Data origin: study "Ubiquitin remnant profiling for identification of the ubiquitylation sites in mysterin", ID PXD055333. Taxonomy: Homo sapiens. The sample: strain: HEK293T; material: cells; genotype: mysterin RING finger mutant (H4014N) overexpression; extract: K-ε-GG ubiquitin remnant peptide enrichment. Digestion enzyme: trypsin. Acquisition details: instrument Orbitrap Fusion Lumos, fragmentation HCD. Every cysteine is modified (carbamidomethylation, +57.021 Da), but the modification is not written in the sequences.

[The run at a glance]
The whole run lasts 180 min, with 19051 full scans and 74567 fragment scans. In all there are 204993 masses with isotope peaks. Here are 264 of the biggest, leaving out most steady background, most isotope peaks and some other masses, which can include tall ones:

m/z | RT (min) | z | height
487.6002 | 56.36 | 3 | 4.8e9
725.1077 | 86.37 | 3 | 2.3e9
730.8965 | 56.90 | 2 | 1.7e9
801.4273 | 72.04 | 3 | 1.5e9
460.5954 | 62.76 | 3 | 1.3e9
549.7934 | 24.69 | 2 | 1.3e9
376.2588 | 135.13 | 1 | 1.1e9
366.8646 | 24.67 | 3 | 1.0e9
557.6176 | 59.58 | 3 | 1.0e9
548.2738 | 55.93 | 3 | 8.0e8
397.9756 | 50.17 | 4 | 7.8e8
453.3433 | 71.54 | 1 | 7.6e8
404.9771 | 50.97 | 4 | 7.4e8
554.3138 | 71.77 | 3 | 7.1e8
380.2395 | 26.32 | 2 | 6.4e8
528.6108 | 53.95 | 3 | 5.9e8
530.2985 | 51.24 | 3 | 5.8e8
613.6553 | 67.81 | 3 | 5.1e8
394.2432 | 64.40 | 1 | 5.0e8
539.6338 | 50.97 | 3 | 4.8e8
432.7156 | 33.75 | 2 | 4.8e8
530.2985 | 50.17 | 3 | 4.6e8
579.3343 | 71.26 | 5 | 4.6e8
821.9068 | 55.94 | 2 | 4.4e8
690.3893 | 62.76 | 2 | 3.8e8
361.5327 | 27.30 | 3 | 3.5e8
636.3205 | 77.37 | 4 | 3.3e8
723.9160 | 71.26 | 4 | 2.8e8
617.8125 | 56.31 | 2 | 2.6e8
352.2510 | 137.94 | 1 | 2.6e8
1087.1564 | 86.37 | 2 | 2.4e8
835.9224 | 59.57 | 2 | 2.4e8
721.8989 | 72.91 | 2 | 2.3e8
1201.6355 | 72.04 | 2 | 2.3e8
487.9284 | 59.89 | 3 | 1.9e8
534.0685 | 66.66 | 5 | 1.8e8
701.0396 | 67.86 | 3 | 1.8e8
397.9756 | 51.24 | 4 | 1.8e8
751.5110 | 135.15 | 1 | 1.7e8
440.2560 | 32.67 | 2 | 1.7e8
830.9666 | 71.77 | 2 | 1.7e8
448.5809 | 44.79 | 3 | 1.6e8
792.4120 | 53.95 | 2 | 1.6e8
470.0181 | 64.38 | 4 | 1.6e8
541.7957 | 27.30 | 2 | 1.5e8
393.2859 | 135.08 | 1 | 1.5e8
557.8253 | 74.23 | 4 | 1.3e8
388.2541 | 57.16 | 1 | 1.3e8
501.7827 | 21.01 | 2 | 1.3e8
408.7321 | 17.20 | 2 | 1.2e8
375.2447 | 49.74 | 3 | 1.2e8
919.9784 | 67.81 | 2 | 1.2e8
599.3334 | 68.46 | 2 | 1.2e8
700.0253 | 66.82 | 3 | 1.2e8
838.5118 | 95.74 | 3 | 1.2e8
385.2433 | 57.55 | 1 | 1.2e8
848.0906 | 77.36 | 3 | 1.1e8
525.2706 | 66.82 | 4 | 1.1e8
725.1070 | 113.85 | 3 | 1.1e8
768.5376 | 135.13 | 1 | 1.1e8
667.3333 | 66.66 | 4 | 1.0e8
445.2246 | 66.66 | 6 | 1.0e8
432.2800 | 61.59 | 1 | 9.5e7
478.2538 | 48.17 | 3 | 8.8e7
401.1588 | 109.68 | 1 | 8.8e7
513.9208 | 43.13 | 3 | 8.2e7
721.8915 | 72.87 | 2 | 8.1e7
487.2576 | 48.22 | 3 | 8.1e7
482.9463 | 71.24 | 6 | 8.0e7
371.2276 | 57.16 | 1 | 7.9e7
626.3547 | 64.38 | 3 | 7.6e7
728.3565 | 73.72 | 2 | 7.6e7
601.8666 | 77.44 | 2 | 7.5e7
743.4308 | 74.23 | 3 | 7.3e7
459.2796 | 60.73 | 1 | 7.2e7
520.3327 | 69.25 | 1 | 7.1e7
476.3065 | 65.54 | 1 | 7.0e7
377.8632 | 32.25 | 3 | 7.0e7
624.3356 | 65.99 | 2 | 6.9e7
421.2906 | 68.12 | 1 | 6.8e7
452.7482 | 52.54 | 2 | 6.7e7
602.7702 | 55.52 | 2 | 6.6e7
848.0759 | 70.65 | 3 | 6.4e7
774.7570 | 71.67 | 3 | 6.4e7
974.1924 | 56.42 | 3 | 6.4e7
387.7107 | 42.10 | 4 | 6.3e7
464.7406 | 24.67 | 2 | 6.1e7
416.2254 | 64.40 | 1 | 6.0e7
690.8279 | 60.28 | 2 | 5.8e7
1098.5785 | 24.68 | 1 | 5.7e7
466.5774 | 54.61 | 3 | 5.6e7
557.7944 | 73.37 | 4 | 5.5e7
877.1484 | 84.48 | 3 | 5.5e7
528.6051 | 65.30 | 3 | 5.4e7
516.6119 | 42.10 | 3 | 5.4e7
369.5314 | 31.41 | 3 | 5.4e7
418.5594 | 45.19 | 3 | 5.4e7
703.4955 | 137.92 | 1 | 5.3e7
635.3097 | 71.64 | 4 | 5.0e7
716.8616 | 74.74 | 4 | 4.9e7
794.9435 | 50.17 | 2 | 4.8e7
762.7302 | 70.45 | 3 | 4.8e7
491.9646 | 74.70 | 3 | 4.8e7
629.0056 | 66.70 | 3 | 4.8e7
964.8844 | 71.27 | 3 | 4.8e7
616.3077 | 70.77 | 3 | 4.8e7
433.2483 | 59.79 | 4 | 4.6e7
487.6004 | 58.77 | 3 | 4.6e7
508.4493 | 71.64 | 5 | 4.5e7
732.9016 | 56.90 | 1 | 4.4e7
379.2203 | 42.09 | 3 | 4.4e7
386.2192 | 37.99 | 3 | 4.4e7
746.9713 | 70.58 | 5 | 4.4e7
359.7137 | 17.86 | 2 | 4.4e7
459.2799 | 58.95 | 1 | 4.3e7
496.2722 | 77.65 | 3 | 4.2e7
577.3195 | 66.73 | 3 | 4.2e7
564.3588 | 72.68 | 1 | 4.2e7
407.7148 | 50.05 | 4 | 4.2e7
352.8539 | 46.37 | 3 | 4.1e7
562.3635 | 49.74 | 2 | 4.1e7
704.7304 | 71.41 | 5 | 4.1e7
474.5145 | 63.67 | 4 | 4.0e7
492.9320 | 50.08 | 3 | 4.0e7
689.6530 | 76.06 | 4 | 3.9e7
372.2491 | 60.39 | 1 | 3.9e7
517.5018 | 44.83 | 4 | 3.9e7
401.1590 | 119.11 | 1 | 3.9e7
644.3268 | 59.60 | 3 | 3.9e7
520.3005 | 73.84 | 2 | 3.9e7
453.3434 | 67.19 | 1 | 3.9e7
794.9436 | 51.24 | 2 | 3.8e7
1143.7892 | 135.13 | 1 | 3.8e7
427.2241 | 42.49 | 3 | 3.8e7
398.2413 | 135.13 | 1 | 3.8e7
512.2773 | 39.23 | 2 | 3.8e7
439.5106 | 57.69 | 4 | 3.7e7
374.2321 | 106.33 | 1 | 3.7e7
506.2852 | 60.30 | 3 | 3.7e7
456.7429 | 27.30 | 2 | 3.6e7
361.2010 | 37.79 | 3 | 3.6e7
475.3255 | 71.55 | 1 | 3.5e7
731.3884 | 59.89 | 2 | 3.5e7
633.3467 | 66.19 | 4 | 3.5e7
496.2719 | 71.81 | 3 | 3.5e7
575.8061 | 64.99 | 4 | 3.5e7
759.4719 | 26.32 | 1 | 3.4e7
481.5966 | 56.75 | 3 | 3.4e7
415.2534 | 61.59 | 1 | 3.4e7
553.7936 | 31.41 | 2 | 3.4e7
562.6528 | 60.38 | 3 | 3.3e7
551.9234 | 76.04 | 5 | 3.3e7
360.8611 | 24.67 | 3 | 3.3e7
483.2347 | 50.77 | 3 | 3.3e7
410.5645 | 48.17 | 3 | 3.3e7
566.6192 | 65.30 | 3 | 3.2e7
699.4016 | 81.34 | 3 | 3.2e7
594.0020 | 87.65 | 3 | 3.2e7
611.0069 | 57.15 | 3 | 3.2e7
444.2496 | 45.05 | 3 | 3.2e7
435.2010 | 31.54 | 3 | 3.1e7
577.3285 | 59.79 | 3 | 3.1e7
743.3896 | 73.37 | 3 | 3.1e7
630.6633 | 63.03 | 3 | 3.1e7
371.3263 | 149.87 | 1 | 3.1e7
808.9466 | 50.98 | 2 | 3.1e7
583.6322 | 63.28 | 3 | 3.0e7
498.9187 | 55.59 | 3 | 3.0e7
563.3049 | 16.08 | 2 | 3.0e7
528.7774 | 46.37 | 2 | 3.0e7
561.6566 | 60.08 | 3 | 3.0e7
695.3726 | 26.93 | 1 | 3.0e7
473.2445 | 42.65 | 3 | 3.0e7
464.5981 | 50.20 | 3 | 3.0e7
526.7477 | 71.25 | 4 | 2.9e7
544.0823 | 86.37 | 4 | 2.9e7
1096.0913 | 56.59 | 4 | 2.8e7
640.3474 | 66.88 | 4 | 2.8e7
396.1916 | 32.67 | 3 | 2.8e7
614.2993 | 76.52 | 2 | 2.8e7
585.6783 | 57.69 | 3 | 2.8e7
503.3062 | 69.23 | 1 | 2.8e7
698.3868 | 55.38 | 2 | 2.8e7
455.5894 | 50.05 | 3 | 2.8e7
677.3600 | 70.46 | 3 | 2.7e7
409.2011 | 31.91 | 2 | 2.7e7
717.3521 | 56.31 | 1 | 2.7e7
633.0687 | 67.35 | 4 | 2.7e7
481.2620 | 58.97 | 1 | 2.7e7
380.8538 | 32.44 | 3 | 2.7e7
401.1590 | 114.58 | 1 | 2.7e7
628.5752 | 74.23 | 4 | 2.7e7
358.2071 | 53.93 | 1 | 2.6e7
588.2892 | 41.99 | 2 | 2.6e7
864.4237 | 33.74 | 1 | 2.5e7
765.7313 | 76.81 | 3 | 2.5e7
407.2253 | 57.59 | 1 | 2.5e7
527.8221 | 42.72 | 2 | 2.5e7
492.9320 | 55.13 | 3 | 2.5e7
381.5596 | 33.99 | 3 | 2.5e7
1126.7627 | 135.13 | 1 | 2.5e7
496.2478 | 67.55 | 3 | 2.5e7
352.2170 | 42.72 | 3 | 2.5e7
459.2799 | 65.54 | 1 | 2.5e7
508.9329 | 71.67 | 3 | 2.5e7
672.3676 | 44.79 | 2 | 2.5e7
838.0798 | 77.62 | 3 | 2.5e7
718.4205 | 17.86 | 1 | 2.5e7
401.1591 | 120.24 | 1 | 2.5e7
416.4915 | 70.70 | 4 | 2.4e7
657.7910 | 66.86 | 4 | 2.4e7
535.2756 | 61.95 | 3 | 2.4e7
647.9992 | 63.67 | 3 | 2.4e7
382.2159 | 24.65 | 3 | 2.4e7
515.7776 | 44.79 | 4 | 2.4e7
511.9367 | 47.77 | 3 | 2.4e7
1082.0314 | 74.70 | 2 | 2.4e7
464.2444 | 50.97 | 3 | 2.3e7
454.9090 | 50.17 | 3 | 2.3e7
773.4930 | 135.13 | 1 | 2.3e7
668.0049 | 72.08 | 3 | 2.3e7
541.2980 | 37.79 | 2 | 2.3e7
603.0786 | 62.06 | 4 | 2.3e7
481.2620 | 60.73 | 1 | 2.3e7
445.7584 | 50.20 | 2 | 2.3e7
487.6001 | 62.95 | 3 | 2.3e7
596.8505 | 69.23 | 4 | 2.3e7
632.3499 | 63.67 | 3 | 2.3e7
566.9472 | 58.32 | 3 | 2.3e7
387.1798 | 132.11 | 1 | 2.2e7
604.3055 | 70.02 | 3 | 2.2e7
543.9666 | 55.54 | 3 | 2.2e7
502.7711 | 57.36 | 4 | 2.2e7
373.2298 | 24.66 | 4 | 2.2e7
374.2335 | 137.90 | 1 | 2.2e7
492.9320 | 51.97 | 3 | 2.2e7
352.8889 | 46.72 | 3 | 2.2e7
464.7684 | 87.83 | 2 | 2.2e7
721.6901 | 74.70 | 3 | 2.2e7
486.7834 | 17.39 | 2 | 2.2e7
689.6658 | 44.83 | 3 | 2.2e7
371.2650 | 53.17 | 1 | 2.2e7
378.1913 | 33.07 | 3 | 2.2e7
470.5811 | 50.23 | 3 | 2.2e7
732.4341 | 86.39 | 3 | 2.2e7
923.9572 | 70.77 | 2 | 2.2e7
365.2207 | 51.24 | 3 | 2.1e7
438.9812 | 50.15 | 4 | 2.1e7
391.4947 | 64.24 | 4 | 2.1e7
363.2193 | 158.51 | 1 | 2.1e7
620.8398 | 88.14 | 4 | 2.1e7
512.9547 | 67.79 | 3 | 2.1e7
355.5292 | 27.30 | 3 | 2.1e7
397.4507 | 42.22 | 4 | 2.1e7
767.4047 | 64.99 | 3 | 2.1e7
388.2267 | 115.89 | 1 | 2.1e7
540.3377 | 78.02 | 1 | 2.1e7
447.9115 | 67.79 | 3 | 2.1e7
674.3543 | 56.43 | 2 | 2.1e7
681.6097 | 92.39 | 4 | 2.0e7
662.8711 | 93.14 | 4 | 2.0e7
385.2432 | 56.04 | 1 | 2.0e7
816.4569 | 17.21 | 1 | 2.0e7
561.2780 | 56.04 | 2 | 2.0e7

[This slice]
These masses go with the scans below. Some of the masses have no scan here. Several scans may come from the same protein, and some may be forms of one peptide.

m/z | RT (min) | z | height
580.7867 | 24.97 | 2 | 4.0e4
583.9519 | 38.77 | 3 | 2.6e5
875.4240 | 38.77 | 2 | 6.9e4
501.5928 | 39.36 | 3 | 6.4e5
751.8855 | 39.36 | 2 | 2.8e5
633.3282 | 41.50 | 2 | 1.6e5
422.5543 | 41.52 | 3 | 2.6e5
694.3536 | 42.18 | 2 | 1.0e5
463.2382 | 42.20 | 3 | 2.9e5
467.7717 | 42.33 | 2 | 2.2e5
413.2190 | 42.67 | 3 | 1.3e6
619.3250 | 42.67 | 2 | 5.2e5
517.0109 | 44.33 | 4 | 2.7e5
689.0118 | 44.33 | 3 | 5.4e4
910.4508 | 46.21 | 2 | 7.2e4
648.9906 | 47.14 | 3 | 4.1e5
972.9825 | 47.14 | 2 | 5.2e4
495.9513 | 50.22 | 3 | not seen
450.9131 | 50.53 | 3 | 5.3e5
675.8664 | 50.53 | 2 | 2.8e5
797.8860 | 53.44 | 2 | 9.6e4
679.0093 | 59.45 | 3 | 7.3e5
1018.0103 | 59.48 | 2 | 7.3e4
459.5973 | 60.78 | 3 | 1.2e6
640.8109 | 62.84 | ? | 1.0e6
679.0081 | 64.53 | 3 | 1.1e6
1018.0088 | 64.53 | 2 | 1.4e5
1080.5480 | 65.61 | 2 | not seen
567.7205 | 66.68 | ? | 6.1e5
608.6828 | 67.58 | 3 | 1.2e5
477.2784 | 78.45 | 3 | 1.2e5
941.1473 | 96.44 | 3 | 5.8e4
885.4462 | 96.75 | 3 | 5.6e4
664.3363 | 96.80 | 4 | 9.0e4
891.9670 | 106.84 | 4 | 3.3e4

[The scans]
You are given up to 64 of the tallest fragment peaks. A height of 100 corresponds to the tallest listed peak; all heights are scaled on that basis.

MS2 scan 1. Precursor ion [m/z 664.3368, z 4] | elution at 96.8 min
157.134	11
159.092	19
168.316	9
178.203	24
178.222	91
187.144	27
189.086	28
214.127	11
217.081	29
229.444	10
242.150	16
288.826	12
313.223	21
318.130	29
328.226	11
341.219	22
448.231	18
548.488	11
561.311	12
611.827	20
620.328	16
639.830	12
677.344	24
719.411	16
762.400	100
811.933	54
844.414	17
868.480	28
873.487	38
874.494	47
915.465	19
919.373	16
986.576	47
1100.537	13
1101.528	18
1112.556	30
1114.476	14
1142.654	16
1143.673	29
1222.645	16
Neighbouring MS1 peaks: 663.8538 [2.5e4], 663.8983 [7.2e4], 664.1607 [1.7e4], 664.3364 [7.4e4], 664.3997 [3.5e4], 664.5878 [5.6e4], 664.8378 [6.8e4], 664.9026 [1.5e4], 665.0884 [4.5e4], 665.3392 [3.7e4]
Candidate: SETITEEELVGLMNK(gg)FVEDTKK - moderate, 65%; or SETITEEELVGLMNKFVEDTKK(gg) - very low, 15%; or SETITEEELVGLMNKFVEDTK(gg)K - very low, 5%
Interpreted peaks (top candidate):
y5: 620.33
y9: 1222.65
y9²⁺: 611.83
y10²⁺: 677.34
y12²⁺: 762.40
y13²⁺: 811.93
y14²⁺: 868.48
y18²⁺: 1112.56
b2: 217.08
b3: 318.13
a2: 189.09
Probably mixed in: ALGVLAQLIWSR (2+, m/z 663.90): b3 242.15, b4 341.22, y3 448.23, y4 561.31, y8 986.58

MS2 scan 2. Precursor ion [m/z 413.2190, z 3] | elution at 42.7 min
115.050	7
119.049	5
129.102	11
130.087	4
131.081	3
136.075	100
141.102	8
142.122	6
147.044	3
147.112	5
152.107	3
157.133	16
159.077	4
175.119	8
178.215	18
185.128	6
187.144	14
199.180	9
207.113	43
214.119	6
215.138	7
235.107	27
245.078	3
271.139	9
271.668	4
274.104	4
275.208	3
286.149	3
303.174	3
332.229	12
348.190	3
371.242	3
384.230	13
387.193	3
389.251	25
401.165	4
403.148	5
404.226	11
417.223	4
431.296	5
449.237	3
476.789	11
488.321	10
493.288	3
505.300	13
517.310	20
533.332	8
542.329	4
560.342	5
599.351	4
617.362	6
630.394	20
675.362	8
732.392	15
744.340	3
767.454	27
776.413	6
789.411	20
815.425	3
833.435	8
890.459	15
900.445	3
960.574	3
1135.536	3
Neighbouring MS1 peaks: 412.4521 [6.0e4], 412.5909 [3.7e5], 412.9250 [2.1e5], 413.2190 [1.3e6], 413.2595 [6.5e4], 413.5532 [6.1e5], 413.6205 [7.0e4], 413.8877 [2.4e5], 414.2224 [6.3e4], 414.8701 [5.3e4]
Candidate: YALTGDEVK(gg)K - very high, 99%
Interpreted peaks:
y1: 147.11
y2: 389.25
y3: 488.32
y4: 617.36
y5: 732.39
y6: 789.41
y7: 890.46
b2: 235.11
b3: 348.19
b4: 449.24
y1-H2O: 129.10
y1-NH3: 130.09
y2-H2O: 371.24
y4-H2O: 599.35
a2: 207.11
internal TG-CO: 131.08
internal AL-CO: 157.13
internal TG: 159.08
internal AL: 185.13
internal LT-CO: 187.14
internal LT: 215.14
internal DE: 245.08
internal TGD: 274.10
internal GDEV: 401.17
internal TGDE: 403.15
imm. Y: 136.08

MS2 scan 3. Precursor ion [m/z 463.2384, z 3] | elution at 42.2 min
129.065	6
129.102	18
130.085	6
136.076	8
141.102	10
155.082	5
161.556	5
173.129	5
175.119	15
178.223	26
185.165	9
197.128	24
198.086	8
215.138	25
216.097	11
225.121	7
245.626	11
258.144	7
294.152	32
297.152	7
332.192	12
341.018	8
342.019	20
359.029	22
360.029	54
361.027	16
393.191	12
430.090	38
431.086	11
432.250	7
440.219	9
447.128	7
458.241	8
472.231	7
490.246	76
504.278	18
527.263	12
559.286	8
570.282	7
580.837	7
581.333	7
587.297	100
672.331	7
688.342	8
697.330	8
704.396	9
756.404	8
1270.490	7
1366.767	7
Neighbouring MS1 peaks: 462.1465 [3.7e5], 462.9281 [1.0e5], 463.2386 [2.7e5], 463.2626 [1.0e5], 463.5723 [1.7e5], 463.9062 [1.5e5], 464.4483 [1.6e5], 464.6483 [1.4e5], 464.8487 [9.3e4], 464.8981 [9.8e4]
Candidate: ELSQK(gg)TPPSMR - very high, 99%
Interpreted peaks:
y1: 175.12
y3: 393.19
y4: 490.25
y4²⁺: 245.63
y5: 587.30
y5²⁺: 294.15
y6: 688.34
y4-H2O: 472.23
b2-H2O: 225.12
b4-H2O: 440.22
a2: 215.14
internal SQK(gg)T: 559.29

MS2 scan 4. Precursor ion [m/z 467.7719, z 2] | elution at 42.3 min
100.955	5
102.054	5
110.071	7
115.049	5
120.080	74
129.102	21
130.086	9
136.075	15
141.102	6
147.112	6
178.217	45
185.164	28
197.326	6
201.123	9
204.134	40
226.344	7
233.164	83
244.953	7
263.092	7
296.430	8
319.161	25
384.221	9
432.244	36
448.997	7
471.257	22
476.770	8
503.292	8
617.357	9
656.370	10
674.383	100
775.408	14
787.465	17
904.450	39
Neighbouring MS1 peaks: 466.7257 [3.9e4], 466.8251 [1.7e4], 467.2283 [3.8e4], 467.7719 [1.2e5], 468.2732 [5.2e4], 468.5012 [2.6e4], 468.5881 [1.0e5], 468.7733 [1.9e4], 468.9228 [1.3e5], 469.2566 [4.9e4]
Candidate: FIK(gg)IDGK - low, 50%; or FLK(gg)IDGK - low, 50%
Interpreted peaks (top candidate):
y1: 147.11
y2: 204.13
y3: 319.16
y4: 432.24
y5: 674.38
y6: 787.47
b3: 503.29
y1-H2O: 129.10
y1-NH3: 130.09
y5-H2O: 656.37
a2: 233.16
internal K(gg)ID: 471.26
imm. F: 120.08

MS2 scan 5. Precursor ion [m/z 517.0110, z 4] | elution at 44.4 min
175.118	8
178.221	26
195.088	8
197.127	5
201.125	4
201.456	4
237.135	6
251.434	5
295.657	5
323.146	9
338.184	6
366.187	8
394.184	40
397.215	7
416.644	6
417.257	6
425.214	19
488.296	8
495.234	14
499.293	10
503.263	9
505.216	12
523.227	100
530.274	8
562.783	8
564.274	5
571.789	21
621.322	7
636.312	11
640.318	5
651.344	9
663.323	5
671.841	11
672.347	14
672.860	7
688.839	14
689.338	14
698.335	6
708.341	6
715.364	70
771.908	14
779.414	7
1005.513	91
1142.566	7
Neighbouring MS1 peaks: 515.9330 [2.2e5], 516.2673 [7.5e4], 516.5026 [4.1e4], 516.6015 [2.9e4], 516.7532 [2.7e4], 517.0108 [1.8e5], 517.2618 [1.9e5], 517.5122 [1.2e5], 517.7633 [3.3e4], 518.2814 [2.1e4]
Candidate: HGAGAEISTVHPEQYAK(gg)R - very high, 99%
Interpreted peaks:
y1: 175.12
y2: 417.26
y3: 488.30
y5: 779.41
y7: 1005.51
y7²⁺: 503.26
y8: 1142.57
y8²⁺: 571.79
y9²⁺: 621.32
y10²⁺: 671.84
y11²⁺: 715.36
y12²⁺: 771.91
b2: 195.09
b4: 323.15
b5: 394.18
b6: 523.23
b7: 636.31
y8-H2O²⁺: 562.78
y10-NH3²⁺: 663.32
b6-H2O: 505.22
a5: 366.19
a6: 495.23
internal IS: 201.13
internal VH: 237.14
internal TVH: 338.18
internal STVH: 425.21
y10²⁺+i: 672.35

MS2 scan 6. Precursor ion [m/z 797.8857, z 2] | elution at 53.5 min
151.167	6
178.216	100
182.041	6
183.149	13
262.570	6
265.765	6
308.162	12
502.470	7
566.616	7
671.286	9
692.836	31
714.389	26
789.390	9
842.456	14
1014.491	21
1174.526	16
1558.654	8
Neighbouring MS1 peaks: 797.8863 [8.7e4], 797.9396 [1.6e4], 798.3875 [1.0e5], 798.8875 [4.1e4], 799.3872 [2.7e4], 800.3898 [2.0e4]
Candidate: (pyro)-QVPICGDQPEAK(gg)R - very high, 99%
Interpreted peaks:
y5: 714.39
y6: 842.46
y8: 1014.49
y9: 1174.53
y11²⁺: 692.84
b3: 308.16
internal PICGDQ: 671.29

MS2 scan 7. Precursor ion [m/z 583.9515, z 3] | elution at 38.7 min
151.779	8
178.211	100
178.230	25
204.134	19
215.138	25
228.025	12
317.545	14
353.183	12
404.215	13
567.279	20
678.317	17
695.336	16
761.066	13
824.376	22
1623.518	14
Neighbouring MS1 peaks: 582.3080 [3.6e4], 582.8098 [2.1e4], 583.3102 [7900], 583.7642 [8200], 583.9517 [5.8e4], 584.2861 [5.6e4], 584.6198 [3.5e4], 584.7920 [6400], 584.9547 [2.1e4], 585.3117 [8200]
Candidate: ELQK(gg)ANQEQYAEGK - high, 90%
Interpreted peaks:
y2: 204.13
y4: 404.22
y5: 567.28
y6: 695.34
y7: 824.38
y6-NH3: 678.32
b3-H2O: 353.18
a2: 215.14

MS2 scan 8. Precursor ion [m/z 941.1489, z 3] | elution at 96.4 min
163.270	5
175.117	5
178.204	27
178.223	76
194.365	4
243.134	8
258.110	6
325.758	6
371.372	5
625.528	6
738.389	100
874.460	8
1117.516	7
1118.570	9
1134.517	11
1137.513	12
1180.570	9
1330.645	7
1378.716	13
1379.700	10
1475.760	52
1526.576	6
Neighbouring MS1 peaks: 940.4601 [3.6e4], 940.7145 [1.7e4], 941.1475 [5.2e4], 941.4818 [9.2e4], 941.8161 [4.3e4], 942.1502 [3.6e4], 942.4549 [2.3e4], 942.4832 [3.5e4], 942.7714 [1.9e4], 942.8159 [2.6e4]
Candidate: ELFQEMNIELVPPYMIASK(gg)EAVR - high, 90%
Interpreted peaks:
y1: 175.12
y7: 874.46
y11: 1378.72
y12: 1475.76
y12²⁺: 738.39
b2: 243.13
b9: 1134.52
internal QE: 258.11

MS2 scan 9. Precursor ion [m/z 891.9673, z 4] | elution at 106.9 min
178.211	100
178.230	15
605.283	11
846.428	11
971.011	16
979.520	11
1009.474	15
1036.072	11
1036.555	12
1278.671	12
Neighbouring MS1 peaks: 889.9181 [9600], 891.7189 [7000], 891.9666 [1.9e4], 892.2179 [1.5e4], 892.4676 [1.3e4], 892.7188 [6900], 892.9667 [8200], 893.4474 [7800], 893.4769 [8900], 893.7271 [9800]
Candidate: VK(gg)APSGLQGPPQAHQFISLLLEEYGALCQAAR picked at isotope +1 - low, 60%
Interpreted peaks:
y5: 605.28
y8: 846.43
b18²⁺: 979.52
b19²⁺: 1036.07
b18-NH3²⁺: 971.01

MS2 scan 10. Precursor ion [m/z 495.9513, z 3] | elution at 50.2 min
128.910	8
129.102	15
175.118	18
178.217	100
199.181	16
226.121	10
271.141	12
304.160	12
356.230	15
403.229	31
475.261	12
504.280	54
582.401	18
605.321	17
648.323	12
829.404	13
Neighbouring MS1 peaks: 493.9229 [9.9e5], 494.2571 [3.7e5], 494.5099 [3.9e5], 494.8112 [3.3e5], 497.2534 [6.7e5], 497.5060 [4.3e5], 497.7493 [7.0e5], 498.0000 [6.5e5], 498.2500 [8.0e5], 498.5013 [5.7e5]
Candidate: LK(gg)LIANNTTVER - very high, 99%
Interpreted peaks:
y1: 175.12
y2: 304.16
y3: 403.23
y4: 504.28
y5: 605.32
b2: 356.23
b4: 582.40

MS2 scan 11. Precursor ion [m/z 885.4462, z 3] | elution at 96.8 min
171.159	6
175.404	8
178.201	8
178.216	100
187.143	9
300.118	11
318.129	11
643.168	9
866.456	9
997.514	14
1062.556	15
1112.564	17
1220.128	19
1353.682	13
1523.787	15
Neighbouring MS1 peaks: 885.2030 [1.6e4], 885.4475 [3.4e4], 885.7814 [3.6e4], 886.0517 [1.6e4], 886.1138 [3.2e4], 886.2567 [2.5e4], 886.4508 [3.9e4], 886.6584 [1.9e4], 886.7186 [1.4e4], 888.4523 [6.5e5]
Candidate: SETITEEELVGLMNK(gg)FVEDTKK - moderate, 75%; or SETITEEELVGLMNKFVEDTK(gg)K - very low, 15%
Interpreted peaks (top candidate):
y7: 866.46
y10: 1353.68
y12: 1523.79
y16²⁺: 997.51
y18²⁺: 1112.56
b3: 318.13
b3-H2O: 300.12

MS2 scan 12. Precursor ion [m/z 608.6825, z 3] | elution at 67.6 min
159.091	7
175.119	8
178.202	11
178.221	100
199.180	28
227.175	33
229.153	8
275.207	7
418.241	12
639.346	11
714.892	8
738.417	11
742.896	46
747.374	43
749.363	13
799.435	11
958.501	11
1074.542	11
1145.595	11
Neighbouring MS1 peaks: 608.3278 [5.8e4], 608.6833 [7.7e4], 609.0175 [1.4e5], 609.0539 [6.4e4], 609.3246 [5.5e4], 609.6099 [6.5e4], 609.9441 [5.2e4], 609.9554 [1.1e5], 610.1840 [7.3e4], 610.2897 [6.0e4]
Candidate: LLLPK(gg)ADLVGSNAGVSR - high, 90%
Interpreted peaks:
y1: 175.12
y4: 418.24
y8: 747.37
y11: 1074.54
y12: 1145.60
y14²⁺: 742.90
y15²⁺: 799.44
b2: 227.18
a2: 199.18
internal PK(gg)ADL: 639.35
internal PK(gg)ADLV: 738.42

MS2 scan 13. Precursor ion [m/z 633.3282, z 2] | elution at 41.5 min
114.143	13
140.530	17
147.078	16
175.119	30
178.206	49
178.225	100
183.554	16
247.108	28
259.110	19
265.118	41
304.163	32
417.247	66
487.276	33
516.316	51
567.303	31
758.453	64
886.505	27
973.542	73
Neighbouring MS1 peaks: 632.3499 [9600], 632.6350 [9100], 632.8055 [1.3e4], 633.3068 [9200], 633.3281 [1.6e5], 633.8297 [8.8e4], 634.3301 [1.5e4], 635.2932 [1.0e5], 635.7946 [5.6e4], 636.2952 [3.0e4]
Candidate: EYSQK(gg)VLER - very high, 99%
Interpreted peaks:
y1: 175.12
y2: 304.16
y3: 417.25
y4: 516.32
y5: 758.45
y6: 886.51
y7: 973.54
y7²⁺: 487.28
a2: 265.12

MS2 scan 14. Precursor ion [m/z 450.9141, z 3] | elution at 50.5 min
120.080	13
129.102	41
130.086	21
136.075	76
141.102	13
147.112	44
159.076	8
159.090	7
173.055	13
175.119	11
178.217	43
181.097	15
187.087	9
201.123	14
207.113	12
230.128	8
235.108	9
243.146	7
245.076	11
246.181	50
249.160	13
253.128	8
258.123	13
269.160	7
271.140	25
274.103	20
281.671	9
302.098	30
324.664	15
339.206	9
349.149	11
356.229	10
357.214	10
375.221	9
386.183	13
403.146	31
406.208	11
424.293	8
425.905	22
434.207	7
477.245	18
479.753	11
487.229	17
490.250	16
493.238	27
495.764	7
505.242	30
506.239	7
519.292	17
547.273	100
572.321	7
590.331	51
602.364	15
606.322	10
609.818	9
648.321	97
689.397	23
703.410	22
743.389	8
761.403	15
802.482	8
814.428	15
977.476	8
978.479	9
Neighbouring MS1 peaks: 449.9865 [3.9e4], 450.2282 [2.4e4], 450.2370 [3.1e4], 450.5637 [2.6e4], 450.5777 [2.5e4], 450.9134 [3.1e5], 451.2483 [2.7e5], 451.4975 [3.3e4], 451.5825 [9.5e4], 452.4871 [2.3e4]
Candidate: LK(gg)YALTGDEVK - very high, 99%
Interpreted peaks:
y1: 147.11
y2: 246.18
y3: 375.22
y4: 490.25
y5: 547.27
y6: 648.32
y6²⁺: 324.66
y7: 761.40
b2: 356.23
b3: 519.29
b4: 590.33
b5: 703.41
y1-H2O: 129.10
y1-NH3: 130.09
y3-H2O: 357.21
y7-H2O: 743.39
y8-H2O: 814.43
y9-NH3: 978.48
b2-NH3: 339.21
b4-H2O: 572.32
b8-H2O²⁺: 479.75
internal TG: 159.08
internal GD: 173.06
internal YA-CO: 207.11
internal YA: 235.11
internal DE: 245.08
internal TGD: 274.10
internal GDE: 302.10
internal TGDE: 403.15
internal K(gg)Y: 406.21
internal K(gg)YA: 477.25
imm. Y: 136.08

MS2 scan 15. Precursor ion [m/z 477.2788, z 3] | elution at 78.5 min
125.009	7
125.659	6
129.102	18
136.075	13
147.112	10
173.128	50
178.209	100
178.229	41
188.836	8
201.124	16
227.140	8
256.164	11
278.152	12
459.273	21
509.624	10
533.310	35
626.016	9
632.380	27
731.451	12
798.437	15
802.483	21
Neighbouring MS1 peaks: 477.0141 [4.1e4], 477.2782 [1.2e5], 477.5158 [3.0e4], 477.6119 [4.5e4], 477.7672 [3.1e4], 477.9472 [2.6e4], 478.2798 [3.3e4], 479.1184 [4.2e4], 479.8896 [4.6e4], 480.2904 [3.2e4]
Candidate: SLNAK(gg)AVVAALMK - very high, 99%
Interpreted peaks:
y1: 147.11
y2: 278.15
y5: 533.31
y6: 632.38
y7: 731.45
y8: 802.48
b2: 201.12
b7: 798.44
y1-H2O: 129.10
a2: 173.13
internal AAL: 256.16

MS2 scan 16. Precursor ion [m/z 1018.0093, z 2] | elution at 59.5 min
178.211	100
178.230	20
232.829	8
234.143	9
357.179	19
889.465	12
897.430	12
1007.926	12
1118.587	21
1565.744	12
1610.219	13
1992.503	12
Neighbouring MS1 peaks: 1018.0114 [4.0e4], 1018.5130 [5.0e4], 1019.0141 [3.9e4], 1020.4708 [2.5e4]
Candidate: LQDLSSCITQGK(gg)DAAVSK - high, 90%
Interpreted peaks:
y2: 234.14
y8: 889.47
y14: 1565.74
y16²⁺: 897.43

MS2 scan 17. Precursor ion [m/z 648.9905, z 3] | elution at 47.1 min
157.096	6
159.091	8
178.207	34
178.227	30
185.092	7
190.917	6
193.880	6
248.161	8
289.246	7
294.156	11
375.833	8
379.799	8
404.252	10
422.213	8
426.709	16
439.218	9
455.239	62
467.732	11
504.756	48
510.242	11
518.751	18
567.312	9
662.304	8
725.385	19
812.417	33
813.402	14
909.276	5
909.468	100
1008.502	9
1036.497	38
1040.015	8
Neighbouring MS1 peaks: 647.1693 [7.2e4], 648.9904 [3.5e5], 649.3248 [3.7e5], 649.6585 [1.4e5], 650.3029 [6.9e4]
Candidate: GVHQK(gg)EGWPSSAYGVTK - very high, 99%
Interpreted peaks:
y2: 248.16
y4: 404.25
y5: 567.31
y7: 725.39
y8: 812.42
y9: 909.47
y9²⁺: 455.24
b2: 157.10
b3: 294.16
b4: 422.21
b8: 1036.50
b8²⁺: 518.75
b8-NH3²⁺: 510.24
a8: 1008.50
internal PS: 185.09
imm. W: 159.09

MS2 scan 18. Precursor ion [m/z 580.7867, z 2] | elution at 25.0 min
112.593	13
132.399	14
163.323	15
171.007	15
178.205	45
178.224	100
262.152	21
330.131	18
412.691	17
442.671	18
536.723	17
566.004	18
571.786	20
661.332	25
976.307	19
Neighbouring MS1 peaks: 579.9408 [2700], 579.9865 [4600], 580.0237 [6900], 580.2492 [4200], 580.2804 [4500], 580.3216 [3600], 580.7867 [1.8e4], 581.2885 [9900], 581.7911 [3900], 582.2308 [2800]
Candidate: EAGK(gg)GGVADSR - low, 60%
Interpreted peaks:
y2: 262.15
y7: 661.33
precursor-H2O²⁺: 571.79

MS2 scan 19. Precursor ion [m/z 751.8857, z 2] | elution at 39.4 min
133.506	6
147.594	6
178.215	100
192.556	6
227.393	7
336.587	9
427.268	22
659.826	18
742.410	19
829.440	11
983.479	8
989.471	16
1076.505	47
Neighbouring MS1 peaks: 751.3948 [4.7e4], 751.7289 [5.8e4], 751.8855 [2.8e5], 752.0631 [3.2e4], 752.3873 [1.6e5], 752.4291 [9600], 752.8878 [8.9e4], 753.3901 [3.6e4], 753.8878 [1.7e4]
Candidate: ALK(gg)SCSPELQQK - high, 90%
Interpreted peaks:
y6: 742.41
y7: 829.44
y8: 989.47
y9: 1076.51
y10²⁺: 659.83
b3: 427.27

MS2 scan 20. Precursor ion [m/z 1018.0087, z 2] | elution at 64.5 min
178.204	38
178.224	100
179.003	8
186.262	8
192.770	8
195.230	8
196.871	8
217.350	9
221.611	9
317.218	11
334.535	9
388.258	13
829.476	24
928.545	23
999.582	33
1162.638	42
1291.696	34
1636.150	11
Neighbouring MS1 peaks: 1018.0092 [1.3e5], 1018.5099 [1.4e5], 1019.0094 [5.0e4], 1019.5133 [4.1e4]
Candidate: GNTDNK(gg)EYAVNEVVAGIK - high, 90%
Interpreted peaks:
y3: 317.22
y4: 388.26
y8: 829.48
y9: 928.55
y10: 999.58
y11: 1162.64
y12: 1291.70

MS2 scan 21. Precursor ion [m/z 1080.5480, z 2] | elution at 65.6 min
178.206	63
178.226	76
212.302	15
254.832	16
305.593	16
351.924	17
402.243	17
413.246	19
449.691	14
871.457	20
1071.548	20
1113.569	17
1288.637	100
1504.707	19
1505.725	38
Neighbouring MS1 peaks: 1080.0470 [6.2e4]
Candidate: not identified

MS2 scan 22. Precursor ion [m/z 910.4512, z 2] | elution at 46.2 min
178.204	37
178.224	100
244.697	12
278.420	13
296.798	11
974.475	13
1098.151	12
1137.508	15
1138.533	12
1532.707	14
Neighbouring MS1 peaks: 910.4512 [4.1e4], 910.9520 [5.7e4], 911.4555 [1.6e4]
Candidate: LQEAQLYK(gg)EEGNQR - low, 60%
Interpreted peaks:
y7: 974.48
y8: 1137.51

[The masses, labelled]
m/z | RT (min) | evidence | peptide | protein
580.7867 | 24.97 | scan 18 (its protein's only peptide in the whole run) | EAGK(gg)GGVADSR (uncertain) | SLC44A1, if the peptide is right (rests on one peptide)
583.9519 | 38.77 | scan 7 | ELQK(gg)ANQEQYAEGK | MORF4L1
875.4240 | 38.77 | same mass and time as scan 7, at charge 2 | ELQK(gg)ANQEQYAEGK | MORF4L1
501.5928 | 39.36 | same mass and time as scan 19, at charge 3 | ALK(gg)SCSPELQQK | CBR1
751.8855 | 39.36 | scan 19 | ALK(gg)SCSPELQQK | CBR1
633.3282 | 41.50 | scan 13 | EYSQK(gg)VLER | TTC9C
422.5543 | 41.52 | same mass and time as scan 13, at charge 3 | EYSQK(gg)VLER | TTC9C
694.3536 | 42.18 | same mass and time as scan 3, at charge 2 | ELSQK(gg)TPPSMR | ACTL6A (or a close relative)
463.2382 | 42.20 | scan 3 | ELSQK(gg)TPPSMR | ACTL6A (or a close relative)
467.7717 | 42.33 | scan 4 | FIK(gg)IDGK (I or L uncertain) | RPS4X (or a close relative)
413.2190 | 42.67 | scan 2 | YALTGDEVK(gg)K | RPS4X (or a close relative)
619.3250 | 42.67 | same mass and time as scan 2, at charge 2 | YALTGDEVK(gg)K | RPS4X (or a close relative)
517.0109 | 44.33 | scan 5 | HGAGAEISTVHPEQYAK(gg)R | PIP4K2C
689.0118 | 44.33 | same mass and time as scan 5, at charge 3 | HGAGAEISTVHPEQYAK(gg)R | PIP4K2C
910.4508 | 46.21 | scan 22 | LQEAQLYK(gg)EEGNQR (uncertain) | TTC9C, if the peptide is right
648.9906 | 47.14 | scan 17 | GVHQK(gg)EGWPSSAYGVTK | CBR1
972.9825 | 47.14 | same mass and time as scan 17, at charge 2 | GVHQK(gg)EGWPSSAYGVTK | CBR1
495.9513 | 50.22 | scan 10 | LK(gg)LIANNTTVER | ACTL6A
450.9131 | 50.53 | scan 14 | LK(gg)YALTGDEVK | RPS4X (or a close relative)
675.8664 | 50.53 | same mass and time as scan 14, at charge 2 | LK(gg)YALTGDEVK | RPS4X (or a close relative)
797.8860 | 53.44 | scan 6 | (pyro)-QVPICGDQPEAK(gg)R | STEAP3
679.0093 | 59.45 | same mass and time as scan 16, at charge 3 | LQDLSSCITQGK(gg)DAAVSK | PML
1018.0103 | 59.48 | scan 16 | LQDLSSCITQGK(gg)DAAVSK | PML
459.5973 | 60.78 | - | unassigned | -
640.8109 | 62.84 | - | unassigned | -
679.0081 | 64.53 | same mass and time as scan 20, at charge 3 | GNTDNK(gg)EYAVNEVVAGIK | MORF4L1
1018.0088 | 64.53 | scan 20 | GNTDNK(gg)EYAVNEVVAGIK | MORF4L1
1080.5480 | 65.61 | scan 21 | unassigned | -
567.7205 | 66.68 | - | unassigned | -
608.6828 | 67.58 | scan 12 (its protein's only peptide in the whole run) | LLLPK(gg)ADLVGSNAGVSR | ADCK2 (rests on one peptide)
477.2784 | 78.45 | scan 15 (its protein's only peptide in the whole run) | SLNAK(gg)AVVAALMK | SRPRA (rests on one peptide)
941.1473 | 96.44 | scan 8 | ELFQEMNIELVPPYMIASK(gg)EAVR | ACTL6A
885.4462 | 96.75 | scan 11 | SETITEEELVGLMNK(gg)FVEDTKK (site uncertain) | CBR1
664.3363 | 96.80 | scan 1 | SETITEEELVGLMNK(gg)FVEDTKK (site uncertain) | CBR1
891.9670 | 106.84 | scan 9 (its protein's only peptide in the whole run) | VK(gg)APSGLQGPPQAHQFISLLLEEYGALCQAAR picked at isotope +1 (uncertain) | FAM193A, if the peptide is right (rests on one peptide)

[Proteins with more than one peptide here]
- Scans 1, 11, 17 and 19: 3 peptides of Carbonyl reductase [NADPH] 1 (CBR1, P16152). These scans cover residues 146-157 and 160-198 of its 277 residues.
- Scans 2, 4 and 14: 3 peptides of Small ribosomal subunit protein eS4, X isoform (RPS4X, P62701). These scans cover residues 52-63 and 69-75 of its 263 residues. Each could also come from a close relative.
- Scans 3, 8 and 10: 3 peptides of Actin-like protein 6A (ACTL6A, O96019). These scans cover residues 208-230 and 367-389 of its 429 residues. 1 of the peptides could also come from a close relative.
- Scans 7 and 20: 2 peptides of Mortality factor 4-like protein 1 (MORF4L1, Q9UBU8). These scans cover residues 114-127 and 244-261 of its 362 residues.